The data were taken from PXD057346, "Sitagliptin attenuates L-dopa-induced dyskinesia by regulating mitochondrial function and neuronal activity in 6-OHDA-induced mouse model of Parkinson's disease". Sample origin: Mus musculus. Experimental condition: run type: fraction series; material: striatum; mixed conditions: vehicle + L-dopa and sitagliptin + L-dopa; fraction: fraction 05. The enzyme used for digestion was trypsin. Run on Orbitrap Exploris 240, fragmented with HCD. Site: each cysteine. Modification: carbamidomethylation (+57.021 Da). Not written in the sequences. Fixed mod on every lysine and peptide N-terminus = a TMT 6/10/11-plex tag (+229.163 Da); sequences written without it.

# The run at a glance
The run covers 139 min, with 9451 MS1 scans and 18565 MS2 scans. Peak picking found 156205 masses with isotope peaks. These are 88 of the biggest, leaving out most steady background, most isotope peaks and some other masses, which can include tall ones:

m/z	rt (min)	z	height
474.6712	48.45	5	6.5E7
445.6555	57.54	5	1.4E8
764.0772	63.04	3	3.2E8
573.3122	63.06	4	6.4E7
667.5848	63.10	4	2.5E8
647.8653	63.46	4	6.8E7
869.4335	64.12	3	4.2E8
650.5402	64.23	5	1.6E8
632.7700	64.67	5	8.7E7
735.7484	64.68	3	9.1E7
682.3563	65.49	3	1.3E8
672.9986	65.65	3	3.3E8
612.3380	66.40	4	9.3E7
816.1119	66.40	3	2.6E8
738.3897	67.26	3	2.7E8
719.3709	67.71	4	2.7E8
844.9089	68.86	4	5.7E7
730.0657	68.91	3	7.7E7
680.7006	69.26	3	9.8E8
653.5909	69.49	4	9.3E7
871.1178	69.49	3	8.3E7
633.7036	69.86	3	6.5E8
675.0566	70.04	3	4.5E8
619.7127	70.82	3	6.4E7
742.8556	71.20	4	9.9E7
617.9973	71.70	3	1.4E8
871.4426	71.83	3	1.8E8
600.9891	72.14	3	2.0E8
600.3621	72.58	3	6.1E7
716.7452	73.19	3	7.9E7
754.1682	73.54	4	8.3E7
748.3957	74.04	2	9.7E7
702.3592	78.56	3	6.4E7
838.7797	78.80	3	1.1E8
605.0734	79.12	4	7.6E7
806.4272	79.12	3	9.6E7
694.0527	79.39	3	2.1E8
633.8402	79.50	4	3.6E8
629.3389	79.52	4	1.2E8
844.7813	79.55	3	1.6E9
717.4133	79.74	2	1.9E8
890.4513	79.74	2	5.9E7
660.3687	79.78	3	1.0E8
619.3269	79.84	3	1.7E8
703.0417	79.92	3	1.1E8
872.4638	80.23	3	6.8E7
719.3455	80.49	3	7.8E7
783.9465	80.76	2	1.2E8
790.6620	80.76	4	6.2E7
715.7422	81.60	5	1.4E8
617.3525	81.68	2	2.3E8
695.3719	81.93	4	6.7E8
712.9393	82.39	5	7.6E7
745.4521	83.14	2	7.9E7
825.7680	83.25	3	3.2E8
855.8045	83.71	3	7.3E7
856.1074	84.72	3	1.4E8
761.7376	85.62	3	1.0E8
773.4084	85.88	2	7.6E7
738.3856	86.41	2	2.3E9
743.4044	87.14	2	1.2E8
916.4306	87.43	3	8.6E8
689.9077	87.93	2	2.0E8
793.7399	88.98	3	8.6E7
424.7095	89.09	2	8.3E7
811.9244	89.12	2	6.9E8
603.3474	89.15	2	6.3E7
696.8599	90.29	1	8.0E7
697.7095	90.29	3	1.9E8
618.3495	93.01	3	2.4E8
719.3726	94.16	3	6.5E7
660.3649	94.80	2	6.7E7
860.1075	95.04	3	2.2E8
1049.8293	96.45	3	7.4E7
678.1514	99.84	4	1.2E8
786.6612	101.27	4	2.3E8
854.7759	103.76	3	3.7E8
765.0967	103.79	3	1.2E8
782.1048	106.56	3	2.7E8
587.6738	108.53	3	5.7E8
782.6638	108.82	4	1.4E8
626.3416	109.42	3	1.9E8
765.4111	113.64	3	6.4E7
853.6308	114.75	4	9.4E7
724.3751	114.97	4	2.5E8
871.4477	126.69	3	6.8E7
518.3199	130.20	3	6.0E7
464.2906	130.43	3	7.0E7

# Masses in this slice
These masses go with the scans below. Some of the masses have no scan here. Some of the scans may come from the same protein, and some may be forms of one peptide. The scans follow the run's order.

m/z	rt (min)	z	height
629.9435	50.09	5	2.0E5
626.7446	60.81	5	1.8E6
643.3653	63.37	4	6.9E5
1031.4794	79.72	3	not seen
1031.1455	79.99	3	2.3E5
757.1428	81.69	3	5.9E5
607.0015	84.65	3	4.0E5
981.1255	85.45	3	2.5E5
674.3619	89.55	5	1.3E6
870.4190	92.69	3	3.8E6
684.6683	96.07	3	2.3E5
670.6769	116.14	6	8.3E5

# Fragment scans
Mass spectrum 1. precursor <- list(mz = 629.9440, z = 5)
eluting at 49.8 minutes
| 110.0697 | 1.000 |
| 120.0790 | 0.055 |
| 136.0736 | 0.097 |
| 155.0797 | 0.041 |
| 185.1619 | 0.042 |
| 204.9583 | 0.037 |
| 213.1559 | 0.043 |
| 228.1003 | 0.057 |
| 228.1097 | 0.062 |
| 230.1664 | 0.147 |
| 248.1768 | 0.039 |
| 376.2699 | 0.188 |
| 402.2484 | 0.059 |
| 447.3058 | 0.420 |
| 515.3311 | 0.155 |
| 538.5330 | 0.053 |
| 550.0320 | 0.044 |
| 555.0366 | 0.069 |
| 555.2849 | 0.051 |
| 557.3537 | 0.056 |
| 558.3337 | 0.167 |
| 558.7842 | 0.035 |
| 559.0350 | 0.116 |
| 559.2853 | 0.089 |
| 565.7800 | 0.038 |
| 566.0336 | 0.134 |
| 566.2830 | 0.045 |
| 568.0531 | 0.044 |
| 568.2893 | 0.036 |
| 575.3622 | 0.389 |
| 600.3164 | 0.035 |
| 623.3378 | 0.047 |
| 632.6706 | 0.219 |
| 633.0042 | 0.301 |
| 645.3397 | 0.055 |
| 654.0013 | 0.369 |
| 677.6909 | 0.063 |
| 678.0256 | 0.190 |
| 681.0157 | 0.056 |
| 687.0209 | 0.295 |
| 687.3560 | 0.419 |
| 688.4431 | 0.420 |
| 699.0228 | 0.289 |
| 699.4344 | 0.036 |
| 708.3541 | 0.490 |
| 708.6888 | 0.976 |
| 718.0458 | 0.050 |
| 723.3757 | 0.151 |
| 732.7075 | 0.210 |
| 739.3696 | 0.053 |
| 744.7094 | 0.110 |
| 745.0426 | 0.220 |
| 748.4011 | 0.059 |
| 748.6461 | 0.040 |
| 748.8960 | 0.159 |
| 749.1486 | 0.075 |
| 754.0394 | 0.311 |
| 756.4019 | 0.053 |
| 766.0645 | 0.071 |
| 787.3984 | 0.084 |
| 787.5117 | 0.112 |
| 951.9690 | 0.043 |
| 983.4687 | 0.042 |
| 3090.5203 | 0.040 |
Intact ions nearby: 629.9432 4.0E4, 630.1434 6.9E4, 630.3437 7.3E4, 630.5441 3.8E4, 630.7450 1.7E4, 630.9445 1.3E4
Proposed sequence: TALPNM[Oxidation]DREAKEEYHVVIQAK
How sure: 99%
Alternative assignments: -
Fragment annotation: 110.0697 -> immonium H; 708.6888 -> b14^3+ 13C; 708.3541 -> b14^3+; 688.4431 -> y4; 447.3058 -> y2; 575.3622 -> y3; 654.0013 -> b13^3+; 754.0394 -> b15^3+; 376.2699 -> y1; 558.3337 -> y3-NH3; 515.3311 -> b3; 230.1664 -> cleaved tag; 787.5117 -> y5; 136.0736 -> immonium Y; 402.2484 -> b2; 557.3537 -> y3-H2O; 213.1559 -> internal VI; 185.1619 -> internal VI-CO

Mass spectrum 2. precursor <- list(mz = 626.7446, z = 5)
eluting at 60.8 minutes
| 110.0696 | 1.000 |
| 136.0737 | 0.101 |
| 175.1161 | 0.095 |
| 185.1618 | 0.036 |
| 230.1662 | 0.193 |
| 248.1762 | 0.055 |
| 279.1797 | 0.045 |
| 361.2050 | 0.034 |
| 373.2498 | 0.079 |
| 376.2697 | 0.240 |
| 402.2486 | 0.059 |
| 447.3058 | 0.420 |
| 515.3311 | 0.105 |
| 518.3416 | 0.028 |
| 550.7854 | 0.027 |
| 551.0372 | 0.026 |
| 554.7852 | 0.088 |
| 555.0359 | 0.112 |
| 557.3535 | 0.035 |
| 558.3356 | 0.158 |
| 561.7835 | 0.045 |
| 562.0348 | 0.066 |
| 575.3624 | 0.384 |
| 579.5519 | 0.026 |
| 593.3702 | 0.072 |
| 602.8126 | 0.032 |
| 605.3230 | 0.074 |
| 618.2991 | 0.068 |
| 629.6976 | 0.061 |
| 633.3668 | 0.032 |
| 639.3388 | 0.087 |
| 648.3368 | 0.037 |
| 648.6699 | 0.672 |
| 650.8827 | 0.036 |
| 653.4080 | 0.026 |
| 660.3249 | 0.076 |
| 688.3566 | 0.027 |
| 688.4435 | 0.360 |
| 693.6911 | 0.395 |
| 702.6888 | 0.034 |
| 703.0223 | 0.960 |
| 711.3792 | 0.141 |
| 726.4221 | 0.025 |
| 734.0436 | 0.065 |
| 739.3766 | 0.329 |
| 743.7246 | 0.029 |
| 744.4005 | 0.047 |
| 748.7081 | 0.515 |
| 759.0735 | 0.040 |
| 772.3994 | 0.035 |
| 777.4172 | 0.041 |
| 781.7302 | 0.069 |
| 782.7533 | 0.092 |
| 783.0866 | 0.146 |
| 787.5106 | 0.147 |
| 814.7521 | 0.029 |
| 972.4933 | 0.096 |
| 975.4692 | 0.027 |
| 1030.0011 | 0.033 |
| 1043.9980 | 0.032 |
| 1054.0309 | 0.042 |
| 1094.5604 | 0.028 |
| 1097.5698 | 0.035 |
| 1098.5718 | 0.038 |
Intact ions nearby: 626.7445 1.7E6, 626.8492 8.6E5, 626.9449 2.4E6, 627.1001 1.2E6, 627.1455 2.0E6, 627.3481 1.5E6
Against scan 1, the neutral mass is about 16.00 Da lighter. The peaks in common include that scan's b2, b3, y1, y2, y3, y4 and y5. Moved by the same mass, divided by the ion's charge: that scan's b13^3+ to 648.6699, b14^3+ to 703.0223, b15^3+ to 748.7081.
Proposed sequence: TALPNMDREAKEEYHVVIQAK
How sure: 99%
Alternative assignments: -
Fragment annotation: 110.0696 -> immonium H; 703.0223 -> b14^3+; 648.6699 -> b13^3+; 748.7081 -> b15^3+; 447.3058 -> y2; 575.3624 -> y3; 688.4435 -> y4; 376.2697 -> y1; 230.1662 -> cleaved tag; 558.3356 -> y3-NH3; 787.5106 -> y5; 515.3311 -> b3; 136.0737 -> immonium Y; 972.4933 -> b7; 781.7302 -> b16^3+; 402.2486 -> b2; 1054.0309 -> b14^2+; 557.3535 -> y3-H2O; 814.7521 -> b17^3+; 726.4221 -> b5

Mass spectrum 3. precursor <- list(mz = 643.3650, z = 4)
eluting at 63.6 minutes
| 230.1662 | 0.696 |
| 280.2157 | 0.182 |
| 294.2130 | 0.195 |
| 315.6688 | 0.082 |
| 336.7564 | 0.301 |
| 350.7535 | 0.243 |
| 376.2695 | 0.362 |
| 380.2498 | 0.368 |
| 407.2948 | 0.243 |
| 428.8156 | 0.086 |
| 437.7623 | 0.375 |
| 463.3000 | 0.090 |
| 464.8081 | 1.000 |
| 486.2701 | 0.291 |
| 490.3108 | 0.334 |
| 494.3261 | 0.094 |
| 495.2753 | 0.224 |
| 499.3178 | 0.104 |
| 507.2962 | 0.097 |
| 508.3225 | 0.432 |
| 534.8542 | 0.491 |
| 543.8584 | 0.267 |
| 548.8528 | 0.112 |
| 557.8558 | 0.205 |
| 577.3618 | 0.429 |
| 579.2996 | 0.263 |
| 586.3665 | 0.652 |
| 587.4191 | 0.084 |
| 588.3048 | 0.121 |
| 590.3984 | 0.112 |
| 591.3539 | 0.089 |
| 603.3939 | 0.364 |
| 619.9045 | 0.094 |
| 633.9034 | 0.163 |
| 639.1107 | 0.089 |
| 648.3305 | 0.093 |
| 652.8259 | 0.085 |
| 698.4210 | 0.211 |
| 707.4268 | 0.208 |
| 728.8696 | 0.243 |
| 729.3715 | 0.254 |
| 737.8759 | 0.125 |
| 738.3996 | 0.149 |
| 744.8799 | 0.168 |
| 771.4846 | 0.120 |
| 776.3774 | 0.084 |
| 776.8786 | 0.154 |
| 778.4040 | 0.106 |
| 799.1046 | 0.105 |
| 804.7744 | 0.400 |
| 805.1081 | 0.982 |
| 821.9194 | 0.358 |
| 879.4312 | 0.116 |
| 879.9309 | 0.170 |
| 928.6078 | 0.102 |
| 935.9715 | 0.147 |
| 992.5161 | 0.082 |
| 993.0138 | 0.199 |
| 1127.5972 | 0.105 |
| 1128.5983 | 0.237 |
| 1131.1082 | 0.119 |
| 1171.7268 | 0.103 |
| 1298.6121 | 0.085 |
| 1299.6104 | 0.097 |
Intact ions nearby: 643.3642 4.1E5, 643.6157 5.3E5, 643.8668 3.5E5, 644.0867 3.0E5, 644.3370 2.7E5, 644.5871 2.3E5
Proposed sequence: KILDS[Dehydrated]VGIEADDDRLNK
How sure: 25%
Alternative assignments: KILDSVGIEAD[Dehydrated]DDRLNK (10%); KILDSVGIEADD[Dehydrated]DRLNK (10%)
Fragment annotation for the leading candidate: 464.8081 -> b4^2+; 230.1662 -> cleaved tag; 586.3665 -> y3-NH3; 577.3618 -> b7^2+; 437.7623 -> y5^2+; 380.2498 -> y4^2+; 603.3939 -> y3; 376.2695 -> y1; 821.9194 -> y13^2+; 490.3108 -> y2; 486.2701 -> y6-H2O^2+; 579.2996 -> y8-H2O^2+; 729.3715 -> y11-H2O^2+ 13C; 350.7535 -> b2^2+; 728.8696 -> y11-H2O^2+; 407.2948 -> b3^2+; 495.2753 -> y6^2+; 698.4210 -> b9^2+; 294.2130 -> b1^2+; 879.9309 -> y14^2+ 13C; 633.9034 -> b8^2+; 935.9715 -> y15^2+; 737.8759 -> y11^2+; 588.3048 -> y8^2+; 879.4312 -> y14^2+; 548.8528 -> b6^2+; 778.4040 -> y12-H2O^2+; 499.3178 -> b5^2+; 928.6078 -> b4; 639.1107 -> p-NH3^4+; 652.8259 -> y9^2+; 587.4191 -> b1; 992.5161 -> y16^2+

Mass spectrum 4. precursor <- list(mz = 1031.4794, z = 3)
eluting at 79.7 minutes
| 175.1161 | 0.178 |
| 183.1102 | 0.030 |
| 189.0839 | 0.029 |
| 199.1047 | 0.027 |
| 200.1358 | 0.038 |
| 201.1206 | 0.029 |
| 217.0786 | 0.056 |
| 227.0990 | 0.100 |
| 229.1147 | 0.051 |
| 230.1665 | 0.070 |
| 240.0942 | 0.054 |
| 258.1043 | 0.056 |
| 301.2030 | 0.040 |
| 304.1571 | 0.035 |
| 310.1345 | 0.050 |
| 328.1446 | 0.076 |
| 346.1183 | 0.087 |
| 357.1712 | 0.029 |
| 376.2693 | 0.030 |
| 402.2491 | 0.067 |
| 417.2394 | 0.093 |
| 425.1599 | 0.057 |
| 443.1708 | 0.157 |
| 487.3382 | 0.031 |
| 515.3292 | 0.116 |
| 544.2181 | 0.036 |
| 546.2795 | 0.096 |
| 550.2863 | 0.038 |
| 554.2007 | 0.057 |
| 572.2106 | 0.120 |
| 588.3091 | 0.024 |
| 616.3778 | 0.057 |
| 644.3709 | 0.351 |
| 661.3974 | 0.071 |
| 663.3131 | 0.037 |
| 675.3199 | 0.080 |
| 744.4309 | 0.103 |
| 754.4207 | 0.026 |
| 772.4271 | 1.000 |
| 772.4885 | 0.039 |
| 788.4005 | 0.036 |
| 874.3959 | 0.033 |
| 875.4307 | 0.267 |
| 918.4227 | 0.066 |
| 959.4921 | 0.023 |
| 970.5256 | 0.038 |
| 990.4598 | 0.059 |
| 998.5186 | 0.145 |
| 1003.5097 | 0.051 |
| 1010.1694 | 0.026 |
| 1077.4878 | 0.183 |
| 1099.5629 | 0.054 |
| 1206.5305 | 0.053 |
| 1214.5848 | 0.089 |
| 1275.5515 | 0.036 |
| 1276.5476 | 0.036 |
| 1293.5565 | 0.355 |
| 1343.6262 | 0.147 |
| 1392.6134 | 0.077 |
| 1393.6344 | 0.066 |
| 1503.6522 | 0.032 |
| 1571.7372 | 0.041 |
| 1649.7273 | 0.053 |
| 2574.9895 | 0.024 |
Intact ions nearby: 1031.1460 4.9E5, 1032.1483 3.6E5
Proposed sequence: ATLEQPETDEVEQVSESN[Deamidated]SIEELER isolated at M+1
How sure: 90%
Alternative assignments: -
Fragment annotation: 772.4271 -> b5; 1293.5565 -> y11; 644.3709 -> b4; 875.4307 -> y7; 1077.4878 -> y9; 175.1161 -> y1; 443.1708 -> internal PETD; 1343.6262 -> b10; 998.5186 -> b7; 572.2106 -> internal PETDE; 515.3292 -> b3; 744.4309 -> a5; 227.0990 -> internal PE; 546.2795 -> y4; 417.2394 -> y3; 1214.5848 -> b9; 346.1183 -> internal ETD; 675.3199 -> y5; 1392.6134 -> y12; 328.1446 -> internal PET; 230.1665 -> cleaved tag; 402.2491 -> b2; 990.4598 -> y8; 616.3778 -> a4; 217.0786 -> internal TD; 258.1043 -> internal EQ; 240.0942 -> internal EQ-H2O; 1099.5629 -> b8; 1649.7273 -> y14; 1206.5305 -> y10; 229.1147 -> internal EV; 310.1345 -> internal PET-H2O; 1571.7372 -> b12; 301.2030 -> b1; 970.5256 -> a7; 788.4005 -> y6; 1276.5476 -> y11-NH3; 1275.5515 -> y11-H2O; 304.1571 -> y2; 1503.6522 -> y13-NH3; 487.3382 -> a3; 183.1102 -> internal SI-H2O; 201.1206 -> internal SI; 189.0839 -> internal TD-CO; 357.1712 -> internal VEQ; 199.1047 -> internal PE-CO; 754.4207 -> b5-H2O

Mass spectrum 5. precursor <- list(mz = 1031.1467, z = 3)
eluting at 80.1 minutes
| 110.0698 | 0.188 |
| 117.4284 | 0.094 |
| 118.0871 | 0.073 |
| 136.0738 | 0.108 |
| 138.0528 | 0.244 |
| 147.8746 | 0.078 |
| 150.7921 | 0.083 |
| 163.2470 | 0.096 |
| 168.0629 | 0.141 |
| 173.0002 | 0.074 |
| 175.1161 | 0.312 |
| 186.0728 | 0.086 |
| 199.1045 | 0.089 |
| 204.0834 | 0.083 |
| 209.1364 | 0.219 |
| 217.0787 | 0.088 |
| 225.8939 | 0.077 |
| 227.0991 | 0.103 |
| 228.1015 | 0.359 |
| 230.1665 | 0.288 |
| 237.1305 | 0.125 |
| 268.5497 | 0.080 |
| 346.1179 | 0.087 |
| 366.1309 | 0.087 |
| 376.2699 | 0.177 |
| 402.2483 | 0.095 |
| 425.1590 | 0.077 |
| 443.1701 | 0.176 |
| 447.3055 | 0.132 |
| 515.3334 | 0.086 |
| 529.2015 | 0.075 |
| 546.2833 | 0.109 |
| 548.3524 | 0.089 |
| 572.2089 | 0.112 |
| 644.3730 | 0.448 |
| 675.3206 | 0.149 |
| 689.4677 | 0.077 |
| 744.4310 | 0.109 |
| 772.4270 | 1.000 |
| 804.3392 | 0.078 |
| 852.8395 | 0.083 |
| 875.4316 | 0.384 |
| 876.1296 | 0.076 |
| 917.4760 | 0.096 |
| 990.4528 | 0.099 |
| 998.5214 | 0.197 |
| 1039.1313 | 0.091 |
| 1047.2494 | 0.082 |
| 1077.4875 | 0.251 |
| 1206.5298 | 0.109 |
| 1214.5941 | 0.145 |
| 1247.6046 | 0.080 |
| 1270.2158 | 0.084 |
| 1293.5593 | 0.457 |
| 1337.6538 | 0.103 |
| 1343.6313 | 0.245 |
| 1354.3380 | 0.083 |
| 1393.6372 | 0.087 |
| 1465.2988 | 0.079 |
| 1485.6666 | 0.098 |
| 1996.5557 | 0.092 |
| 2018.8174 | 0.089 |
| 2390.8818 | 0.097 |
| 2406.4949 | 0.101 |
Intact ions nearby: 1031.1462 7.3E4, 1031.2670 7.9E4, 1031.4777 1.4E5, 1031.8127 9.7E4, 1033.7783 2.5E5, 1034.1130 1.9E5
Proposed sequence: ATLEQPETDEVEQVSESN[Deamidated]SIEELER
How sure: 99%
Alternative assignments: -
Fragment annotation: 772.4270 -> b5; 1293.5593 -> y11; 644.3730 -> b4; 875.4316 -> y7; 175.1161 -> y1; 230.1665 -> cleaved tag; 1077.4875 -> y9; 1343.6313 -> b10; 998.5214 -> b7; 443.1701 -> internal PETD; 675.3206 -> y5; 1214.5941 -> b9; 572.2089 -> internal PETDE; 744.4310 -> a5; 1206.5298 -> y10; 546.2833 -> y4; 227.0991 -> internal PE; 990.4528 -> y8; 402.2483 -> b2; 199.1045 -> internal PE-CO; 217.0787 -> internal TD; 346.1179 -> internal ETD; 515.3334 -> b3

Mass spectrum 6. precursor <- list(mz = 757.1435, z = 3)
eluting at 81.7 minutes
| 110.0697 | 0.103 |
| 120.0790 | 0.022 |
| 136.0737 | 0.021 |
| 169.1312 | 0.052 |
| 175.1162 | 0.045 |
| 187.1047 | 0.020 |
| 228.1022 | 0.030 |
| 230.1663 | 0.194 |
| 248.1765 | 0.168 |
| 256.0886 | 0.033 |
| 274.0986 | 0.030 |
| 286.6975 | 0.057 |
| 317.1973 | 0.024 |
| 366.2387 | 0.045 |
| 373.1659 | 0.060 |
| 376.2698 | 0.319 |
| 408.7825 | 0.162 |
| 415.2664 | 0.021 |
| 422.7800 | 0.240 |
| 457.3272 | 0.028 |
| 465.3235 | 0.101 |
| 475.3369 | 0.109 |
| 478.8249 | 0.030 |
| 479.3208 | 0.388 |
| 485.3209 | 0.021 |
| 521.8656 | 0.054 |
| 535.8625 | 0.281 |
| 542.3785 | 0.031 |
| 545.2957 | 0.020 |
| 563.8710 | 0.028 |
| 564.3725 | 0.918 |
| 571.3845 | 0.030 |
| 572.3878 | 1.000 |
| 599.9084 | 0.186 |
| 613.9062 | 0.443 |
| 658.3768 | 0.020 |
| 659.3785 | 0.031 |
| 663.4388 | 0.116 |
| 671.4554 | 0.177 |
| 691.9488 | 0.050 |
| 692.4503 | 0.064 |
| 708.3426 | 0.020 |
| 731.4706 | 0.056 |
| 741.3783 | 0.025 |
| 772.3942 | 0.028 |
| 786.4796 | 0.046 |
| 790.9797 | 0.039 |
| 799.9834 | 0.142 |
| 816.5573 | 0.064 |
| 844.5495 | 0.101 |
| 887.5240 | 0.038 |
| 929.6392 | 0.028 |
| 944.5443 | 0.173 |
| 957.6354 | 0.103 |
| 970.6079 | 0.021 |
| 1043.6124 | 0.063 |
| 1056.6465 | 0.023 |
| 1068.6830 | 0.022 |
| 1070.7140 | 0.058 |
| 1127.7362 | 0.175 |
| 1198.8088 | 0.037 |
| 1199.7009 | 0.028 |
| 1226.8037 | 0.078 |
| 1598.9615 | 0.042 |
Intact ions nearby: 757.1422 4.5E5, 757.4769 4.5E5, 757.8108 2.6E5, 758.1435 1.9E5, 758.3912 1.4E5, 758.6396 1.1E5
Proposed sequence: SKGILLGVVGTDVPVK
How sure: 99%
Alternative assignments: -
Fragment annotation: 572.3878 -> y3; 564.3725 -> b7^2+; 613.9062 -> b8^2+; 479.3208 -> b5^2+; 376.2698 -> y1; 535.8625 -> b6^2+; 422.7800 -> b4^2+; 230.1663 -> cleaved tag; 671.4554 -> y4; 1127.7362 -> b7; 944.5443 -> y7; 799.9834 -> b12^2+; 663.4388 -> b9^2+; 475.3369 -> y2; 957.6354 -> b5; 844.5495 -> b4; 1226.8037 -> b8; 816.5573 -> a4; 692.4503 -> b10^2+ 13C; 1043.6124 -> y8; 373.1659 -> internal VGTD; 1070.7140 -> b6; 286.6975 -> y3^2+; 731.4706 -> b3; 691.9488 -> b10^2+; 786.4796 -> y5; 366.2387 -> b3^2+; 1598.9615 -> b12; 790.9797 -> b12-H2O^2+; 887.5240 -> y6; 1198.8088 -> a8; 256.0886 -> internal GTD-H2O; 274.0986 -> internal GTD; 457.3272 -> y2-H2O; 1199.7009 -> y10; 929.6392 -> a5; 317.1973 -> b1

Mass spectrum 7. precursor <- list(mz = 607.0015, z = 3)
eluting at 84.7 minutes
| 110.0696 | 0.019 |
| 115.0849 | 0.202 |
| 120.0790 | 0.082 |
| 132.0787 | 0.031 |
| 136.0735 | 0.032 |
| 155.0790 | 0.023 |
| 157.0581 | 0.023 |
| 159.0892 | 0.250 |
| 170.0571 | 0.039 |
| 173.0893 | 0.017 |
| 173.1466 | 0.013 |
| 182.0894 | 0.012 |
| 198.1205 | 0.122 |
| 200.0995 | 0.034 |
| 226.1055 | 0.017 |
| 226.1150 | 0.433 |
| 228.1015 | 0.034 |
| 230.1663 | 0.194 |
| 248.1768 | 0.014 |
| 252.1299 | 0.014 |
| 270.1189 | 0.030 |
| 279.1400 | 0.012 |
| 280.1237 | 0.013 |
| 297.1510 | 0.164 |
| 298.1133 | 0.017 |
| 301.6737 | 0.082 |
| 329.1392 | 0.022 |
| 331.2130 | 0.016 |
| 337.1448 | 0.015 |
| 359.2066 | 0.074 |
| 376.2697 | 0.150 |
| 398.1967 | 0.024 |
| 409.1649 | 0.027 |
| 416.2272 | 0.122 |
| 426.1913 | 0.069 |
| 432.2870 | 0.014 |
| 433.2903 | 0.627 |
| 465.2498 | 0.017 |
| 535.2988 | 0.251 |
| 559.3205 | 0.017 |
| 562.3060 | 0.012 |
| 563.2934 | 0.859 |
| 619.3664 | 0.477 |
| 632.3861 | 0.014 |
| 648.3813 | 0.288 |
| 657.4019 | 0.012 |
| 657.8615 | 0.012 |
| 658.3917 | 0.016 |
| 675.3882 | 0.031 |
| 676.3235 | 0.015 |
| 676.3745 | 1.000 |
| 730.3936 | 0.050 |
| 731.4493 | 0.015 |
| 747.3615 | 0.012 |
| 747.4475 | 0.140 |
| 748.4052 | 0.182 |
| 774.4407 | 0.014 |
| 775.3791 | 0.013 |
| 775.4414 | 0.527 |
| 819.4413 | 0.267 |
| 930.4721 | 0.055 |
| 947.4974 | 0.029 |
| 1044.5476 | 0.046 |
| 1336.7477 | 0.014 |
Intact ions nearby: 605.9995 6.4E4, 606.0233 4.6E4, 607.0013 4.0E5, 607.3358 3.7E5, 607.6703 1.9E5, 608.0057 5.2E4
Proposed sequence: EGFLVPQAEWGK
How sure: 99%
Alternative assignments: -
Fragment annotation: 676.3745 -> b4; 563.2934 -> b3; 433.2903 -> y2; 775.4414 -> b5; 619.3664 -> y3; 226.1150 -> internal PQ; 648.3813 -> a4; 819.4413 -> y5; 535.2988 -> a3; 159.0892 -> immonium W; 230.1663 -> cleaved tag; 748.4052 -> y4; 297.1510 -> internal PQA; 376.2697 -> y1; 747.4475 -> a5; 416.2272 -> b2; 198.1205 -> internal PQ-CO; 301.6737 -> y3-NH3^2+; 120.0790 -> immonium F; 359.2066 -> b1; 426.1913 -> internal PQAE; 930.4721 -> y6-NH3; 730.3936 -> y4-H2O; 1044.5476 -> y7; 200.0995 -> internal QA; 947.4974 -> y6; 329.1392 -> internal QAE; 465.2498 -> y6-H2O^2+; 331.2130 -> a1

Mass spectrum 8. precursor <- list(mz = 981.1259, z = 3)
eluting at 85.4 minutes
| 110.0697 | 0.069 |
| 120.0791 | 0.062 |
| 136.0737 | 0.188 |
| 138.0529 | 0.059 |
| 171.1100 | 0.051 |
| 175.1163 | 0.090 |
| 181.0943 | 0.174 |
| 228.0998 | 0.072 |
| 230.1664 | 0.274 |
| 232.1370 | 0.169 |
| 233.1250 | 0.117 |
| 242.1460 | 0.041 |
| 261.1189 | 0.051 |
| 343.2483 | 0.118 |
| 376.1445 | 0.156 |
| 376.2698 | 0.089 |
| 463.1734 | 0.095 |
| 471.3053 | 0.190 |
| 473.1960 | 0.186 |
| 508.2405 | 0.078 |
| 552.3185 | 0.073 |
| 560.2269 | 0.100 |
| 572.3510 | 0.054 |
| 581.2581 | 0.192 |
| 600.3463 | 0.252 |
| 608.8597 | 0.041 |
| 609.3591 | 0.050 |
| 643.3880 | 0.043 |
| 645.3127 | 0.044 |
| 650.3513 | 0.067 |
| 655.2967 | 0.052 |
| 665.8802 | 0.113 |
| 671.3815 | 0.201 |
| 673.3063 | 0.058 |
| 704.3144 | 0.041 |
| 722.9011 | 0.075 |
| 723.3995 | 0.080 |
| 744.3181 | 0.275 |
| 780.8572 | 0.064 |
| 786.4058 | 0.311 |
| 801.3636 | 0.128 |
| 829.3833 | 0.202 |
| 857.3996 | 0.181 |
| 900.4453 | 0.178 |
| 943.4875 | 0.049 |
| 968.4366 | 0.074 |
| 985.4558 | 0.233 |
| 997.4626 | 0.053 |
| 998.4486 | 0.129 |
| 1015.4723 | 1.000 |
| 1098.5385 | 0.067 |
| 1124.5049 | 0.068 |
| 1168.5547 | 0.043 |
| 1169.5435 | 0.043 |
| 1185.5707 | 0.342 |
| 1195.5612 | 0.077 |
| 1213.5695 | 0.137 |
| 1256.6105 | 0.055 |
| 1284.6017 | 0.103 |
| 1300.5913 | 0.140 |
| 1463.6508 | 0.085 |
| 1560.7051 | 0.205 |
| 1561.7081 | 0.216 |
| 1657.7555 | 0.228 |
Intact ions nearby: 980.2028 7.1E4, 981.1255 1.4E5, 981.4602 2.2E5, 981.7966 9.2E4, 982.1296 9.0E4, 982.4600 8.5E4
Proposed sequence: IQEADNDPTAPPYDSIQIYGYEGR
How sure: 99%
Alternative assignments: -
Fragment annotation: 1015.4723 -> b7; 1185.5707 -> y10; 786.4058 -> b5; 744.3181 -> y6; 230.1664 -> cleaved tag; 600.3463 -> b3; 985.4558 -> y8; 1657.7555 -> y14; 1561.7081 -> y13 13C; 1560.7051 -> y13; 829.3833 -> y14^2+; 671.3815 -> b4; 581.2581 -> y5; 471.3053 -> b2; 136.0737 -> immonium Y; 473.1960 -> internal PPYD; 857.3996 -> y7; 900.4453 -> b6; 181.0943 -> y3^2+; 232.1370 -> y2; 376.1445 -> internal PYD; 1300.5913 -> y11; 1213.5695 -> b9; 998.4486 -> b7-NH3; 343.2483 -> b1; 233.1250 -> internal PY-CO; 1284.6017 -> b10; 560.2269 -> internal PPYDS; 463.1734 -> internal PYDS; 175.1163 -> y1; 1463.6508 -> y12; 1195.5612 -> b9-H2O; 968.4366 -> y8-NH3; 1098.5385 -> y9; 780.8572 -> y13^2+; 673.3063 -> internal PPYDSI; 1256.6105 -> a10; 572.3510 -> a3; 997.4626 -> b7-H2O; 261.1189 -> internal PY; 643.3880 -> a4; 242.1460 -> internal IQ; 704.3144 -> internal PYDSIQ

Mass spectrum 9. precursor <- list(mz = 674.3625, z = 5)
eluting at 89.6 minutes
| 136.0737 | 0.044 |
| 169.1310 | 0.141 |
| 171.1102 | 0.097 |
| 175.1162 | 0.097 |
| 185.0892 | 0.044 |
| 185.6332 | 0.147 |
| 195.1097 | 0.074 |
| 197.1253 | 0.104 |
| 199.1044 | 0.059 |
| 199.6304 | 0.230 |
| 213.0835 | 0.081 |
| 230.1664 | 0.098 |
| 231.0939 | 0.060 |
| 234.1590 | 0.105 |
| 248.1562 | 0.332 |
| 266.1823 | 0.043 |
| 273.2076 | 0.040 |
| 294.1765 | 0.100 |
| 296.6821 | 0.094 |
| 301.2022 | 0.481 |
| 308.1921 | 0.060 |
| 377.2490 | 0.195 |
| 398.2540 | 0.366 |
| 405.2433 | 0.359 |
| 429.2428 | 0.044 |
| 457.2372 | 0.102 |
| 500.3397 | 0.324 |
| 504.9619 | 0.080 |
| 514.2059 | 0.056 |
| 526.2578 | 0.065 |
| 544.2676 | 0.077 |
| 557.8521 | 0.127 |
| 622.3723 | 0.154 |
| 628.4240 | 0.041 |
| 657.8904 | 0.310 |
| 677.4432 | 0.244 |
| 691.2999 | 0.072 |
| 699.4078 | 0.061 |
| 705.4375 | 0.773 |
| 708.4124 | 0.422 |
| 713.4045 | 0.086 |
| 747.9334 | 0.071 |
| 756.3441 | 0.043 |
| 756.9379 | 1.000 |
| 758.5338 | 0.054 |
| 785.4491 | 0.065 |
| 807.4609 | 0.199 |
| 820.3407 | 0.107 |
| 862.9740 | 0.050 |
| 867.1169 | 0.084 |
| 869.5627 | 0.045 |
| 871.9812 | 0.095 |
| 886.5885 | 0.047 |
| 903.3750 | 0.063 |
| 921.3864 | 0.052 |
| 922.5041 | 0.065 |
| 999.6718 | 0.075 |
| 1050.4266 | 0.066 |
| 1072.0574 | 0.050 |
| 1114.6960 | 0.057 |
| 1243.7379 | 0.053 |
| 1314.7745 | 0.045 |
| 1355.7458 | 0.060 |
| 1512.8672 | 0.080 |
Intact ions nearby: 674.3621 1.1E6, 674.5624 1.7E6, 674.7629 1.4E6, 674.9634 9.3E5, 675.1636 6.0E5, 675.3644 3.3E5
Proposed sequence: APPPLPPVYSM[Oxidation]ETETPTAEDIQLLKR
How sure: 99%
Alternative assignments: -
Fragment annotation: 756.9379 -> y11^2+; 705.4375 -> b5; 301.2022 -> b1; 708.4124 -> y10^2+; 398.2540 -> b2; 405.2433 -> internal PPPL; 500.3397 -> y6^2+; 657.8904 -> y9^2+; 677.4432 -> a5; 807.4609 -> y12^2+; 622.3723 -> y8^2+; 169.1310 -> internal PV-CO; 557.8521 -> y7^2+; 197.1253 -> internal PV; 457.2372 -> internal PPVY; 294.1765 -> internal PPV; 230.1664 -> cleaved tag; 175.1162 -> y1; 171.1102 -> internal TP-CO; 871.9812 -> y13^2+; 213.0835 -> internal ET-H2O; 504.9619 -> y11^3+; 1512.8672 -> y11; 544.2676 -> internal PPVYS; 999.6718 -> y6; 195.1097 -> internal PP; 691.2999 -> internal PPVYSM[Oxidation]; 747.9334 -> y11-H2O^2+; 922.5041 -> y14^2+; 699.4078 -> y10-H2O^2+; 308.1921 -> internal PPL; 231.0939 -> internal ET; 199.1044 -> internal TP; 1114.6960 -> y7; 514.2059 -> internal PTAED; 758.5338 -> y4; 1243.7379 -> y8; 862.9740 -> y13-H2O^2+; 886.5885 -> y5; 1314.7745 -> y9; 869.5627 -> y5-NH3; 136.0737 -> immonium Y; 628.4240 -> y3-NH3; 273.2076 -> a1

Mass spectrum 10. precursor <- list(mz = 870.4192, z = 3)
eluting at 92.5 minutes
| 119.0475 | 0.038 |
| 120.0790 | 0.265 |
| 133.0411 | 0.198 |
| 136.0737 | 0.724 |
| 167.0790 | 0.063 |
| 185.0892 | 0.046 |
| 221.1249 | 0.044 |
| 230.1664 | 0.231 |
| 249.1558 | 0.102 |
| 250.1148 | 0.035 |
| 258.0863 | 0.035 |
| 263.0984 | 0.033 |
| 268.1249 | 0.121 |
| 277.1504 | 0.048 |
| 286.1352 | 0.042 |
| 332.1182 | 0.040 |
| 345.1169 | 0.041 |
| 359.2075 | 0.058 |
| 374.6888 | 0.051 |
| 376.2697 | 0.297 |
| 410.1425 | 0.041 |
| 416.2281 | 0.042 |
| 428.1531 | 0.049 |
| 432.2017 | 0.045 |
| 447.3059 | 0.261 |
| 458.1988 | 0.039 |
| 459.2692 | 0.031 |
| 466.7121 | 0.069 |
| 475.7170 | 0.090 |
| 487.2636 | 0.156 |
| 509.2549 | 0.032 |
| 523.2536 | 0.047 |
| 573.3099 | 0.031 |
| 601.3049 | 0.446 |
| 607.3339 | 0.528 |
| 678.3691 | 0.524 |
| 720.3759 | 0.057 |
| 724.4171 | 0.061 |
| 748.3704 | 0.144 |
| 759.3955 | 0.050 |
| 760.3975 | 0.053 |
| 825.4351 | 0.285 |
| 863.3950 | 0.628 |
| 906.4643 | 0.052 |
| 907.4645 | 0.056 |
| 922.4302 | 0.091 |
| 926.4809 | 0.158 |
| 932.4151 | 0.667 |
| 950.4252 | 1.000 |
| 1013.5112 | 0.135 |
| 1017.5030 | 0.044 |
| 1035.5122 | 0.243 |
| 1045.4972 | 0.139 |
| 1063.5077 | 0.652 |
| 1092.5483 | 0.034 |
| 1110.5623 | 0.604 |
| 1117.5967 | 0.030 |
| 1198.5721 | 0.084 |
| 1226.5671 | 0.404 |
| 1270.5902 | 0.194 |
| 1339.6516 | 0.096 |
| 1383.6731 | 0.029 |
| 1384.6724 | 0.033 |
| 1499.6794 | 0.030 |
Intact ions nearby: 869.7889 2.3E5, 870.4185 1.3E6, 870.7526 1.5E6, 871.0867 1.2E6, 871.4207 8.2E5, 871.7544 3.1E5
Proposed sequence: EGANFDSIYICPSTFACAK
How sure: 99%
Alternative assignments: -
Fragment annotation: 950.4252 -> b7; 136.0737 -> immonium Y; 932.4151 -> b7-H2O; 1063.5077 -> b8; 863.3950 -> b6; 1110.5623 -> y8; 607.3339 -> y3; 678.3691 -> y4; 601.3049 -> b4; 1226.5671 -> b9; 376.2697 -> y1; 825.4351 -> y5; 120.0790 -> immonium F; 447.3059 -> y2; 1035.5122 -> a8; 230.1664 -> cleaved tag; 133.0411 -> immonium C(cam); 1270.5902 -> y9; 926.4809 -> y6; 487.2636 -> b3; 748.3704 -> b5; 1045.4972 -> b8-H2O; 1013.5112 -> y7; 268.1249 -> internal PST-H2O; 249.1558 -> internal IY-CO; 1339.6516 -> b10; 922.4302 -> y14-H2O^2+; 1198.5721 -> a9; 167.0790 -> internal PS-H2O; 359.2075 -> b1; 720.3759 -> a5; 277.1504 -> internal IY; 185.0892 -> internal PS; 286.1352 -> internal PST; 416.2281 -> b2; 345.1169 -> internal CPS; 458.1988 -> internal ICPS; 258.0863 -> internal CP; 1092.5483 -> y8-H2O; 263.0984 -> internal FD; 1384.6724 -> y10 13C; 573.3099 -> a4; 459.2692 -> a3; 1499.6794 -> b11; 1383.6731 -> y10

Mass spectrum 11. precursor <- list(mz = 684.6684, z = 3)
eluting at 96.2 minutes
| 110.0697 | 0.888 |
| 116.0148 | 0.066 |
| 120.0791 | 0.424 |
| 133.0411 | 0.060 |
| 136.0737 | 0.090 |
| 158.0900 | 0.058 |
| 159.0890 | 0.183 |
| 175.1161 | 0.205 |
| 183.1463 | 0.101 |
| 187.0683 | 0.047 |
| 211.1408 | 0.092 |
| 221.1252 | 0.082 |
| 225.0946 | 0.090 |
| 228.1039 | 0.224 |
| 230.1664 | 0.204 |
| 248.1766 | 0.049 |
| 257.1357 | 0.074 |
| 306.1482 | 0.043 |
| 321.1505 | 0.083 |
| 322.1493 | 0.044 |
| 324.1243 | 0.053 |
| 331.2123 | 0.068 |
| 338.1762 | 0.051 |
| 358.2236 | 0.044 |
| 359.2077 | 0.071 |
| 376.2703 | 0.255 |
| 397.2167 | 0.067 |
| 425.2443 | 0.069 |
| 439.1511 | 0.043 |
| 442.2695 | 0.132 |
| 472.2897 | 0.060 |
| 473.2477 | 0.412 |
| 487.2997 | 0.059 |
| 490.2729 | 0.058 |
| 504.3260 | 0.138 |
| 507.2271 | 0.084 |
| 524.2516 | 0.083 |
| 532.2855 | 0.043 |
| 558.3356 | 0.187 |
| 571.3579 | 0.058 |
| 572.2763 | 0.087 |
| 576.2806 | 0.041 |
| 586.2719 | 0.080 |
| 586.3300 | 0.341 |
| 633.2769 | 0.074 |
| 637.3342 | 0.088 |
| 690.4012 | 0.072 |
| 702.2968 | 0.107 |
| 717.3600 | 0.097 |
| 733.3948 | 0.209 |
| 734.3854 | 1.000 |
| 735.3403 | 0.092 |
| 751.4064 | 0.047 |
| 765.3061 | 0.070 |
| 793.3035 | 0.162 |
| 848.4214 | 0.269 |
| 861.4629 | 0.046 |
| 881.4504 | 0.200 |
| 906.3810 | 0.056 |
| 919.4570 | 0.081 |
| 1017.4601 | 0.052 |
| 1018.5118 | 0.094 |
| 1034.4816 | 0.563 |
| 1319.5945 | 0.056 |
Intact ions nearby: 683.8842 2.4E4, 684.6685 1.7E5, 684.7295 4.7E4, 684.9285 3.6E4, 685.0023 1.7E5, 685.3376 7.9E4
Proposed sequence: ENIFN[Deamidated]ADHFPLWYR
How sure: 99%
Alternative assignments: -
Fragment annotation: 734.3854 -> y5; 110.0697 -> immonium H; 1034.4816 -> b7; 120.0791 -> immonium F; 473.2477 -> b2; 586.3300 -> b3; 848.4214 -> b5; 733.3948 -> b4; 175.1161 -> y1; 230.1664 -> cleaved tag; 881.4504 -> y6; 558.3356 -> a3; 159.0890 -> immonium W; 183.1463 -> internal PL-CO; 717.3600 -> y5-NH3; 1018.5118 -> y7; 211.1408 -> internal PL; 136.0737 -> immonium Y; 637.3342 -> y4; 507.2271 -> y3-NH3; 321.1505 -> y2-NH3; 524.2516 -> y3; 919.4570 -> b6; 586.2719 -> b8^2+; 359.2077 -> b1; 331.2123 -> a1; 397.2167 -> internal PLW; 158.0900 -> y1-NH3; 1319.5945 -> y10; 324.1243 -> internal ADH; 1017.4601 -> b7-NH3; 338.1762 -> y2; 187.0683 -> internal N[Deamidated]A; 439.1511 -> internal N[Deamidated]ADH

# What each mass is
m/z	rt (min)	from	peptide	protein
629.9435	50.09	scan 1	TALPNM[Oxidation]DREAKEEYHVVIQAK	Cdh11
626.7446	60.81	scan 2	TALPNMDREAKEEYHVVIQAK	Cdh11
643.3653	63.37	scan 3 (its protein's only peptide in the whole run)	KILDS[Dehydrated]VGIEADDDRLNK (only a guess)	Rplp2, if the peptide is right (rests on one peptide)
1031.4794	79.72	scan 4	ATLEQPETDEVEQVSESN[Deamidated]SIEELER isolated at M+1	Slk
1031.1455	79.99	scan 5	ATLEQPETDEVEQVSESN[Deamidated]SIEELER	Slk
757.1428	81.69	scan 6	SKGILLGVVGTDVPVK	Cacna2d3
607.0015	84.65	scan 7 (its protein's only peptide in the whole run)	EGFLVPQAEWGK	Engase (rests on one peptide)
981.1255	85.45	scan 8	IQEADNDPTAPPYDSIQIYGYEGR	Cdh11
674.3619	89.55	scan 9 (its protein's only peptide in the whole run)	APPPLPPVYSM[Oxidation]ETETPTAEDIQLLKR	Ppp2r5d (rests on one peptide)
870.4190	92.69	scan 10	EGANFDSIYICPSTFACAK	Hdac6
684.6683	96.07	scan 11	ENIFN[Deamidated]ADHFPLWYR	Cacna2d3
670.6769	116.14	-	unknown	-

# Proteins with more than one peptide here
- Scans 1, 2 and 8: 2 peptides of Cadherin-11 (Cdh11, P55288). These scans cover residues 219-239 and 725-748 of its 796 residues.
- Scans 6 and 11: 2 peptides of Voltage-dependent calcium channel subunit alpha-2/delta-3 (Cacna2d3, Q9Z1L5). These scans cover residues 492-507 and 758-771 of its 1091 residues.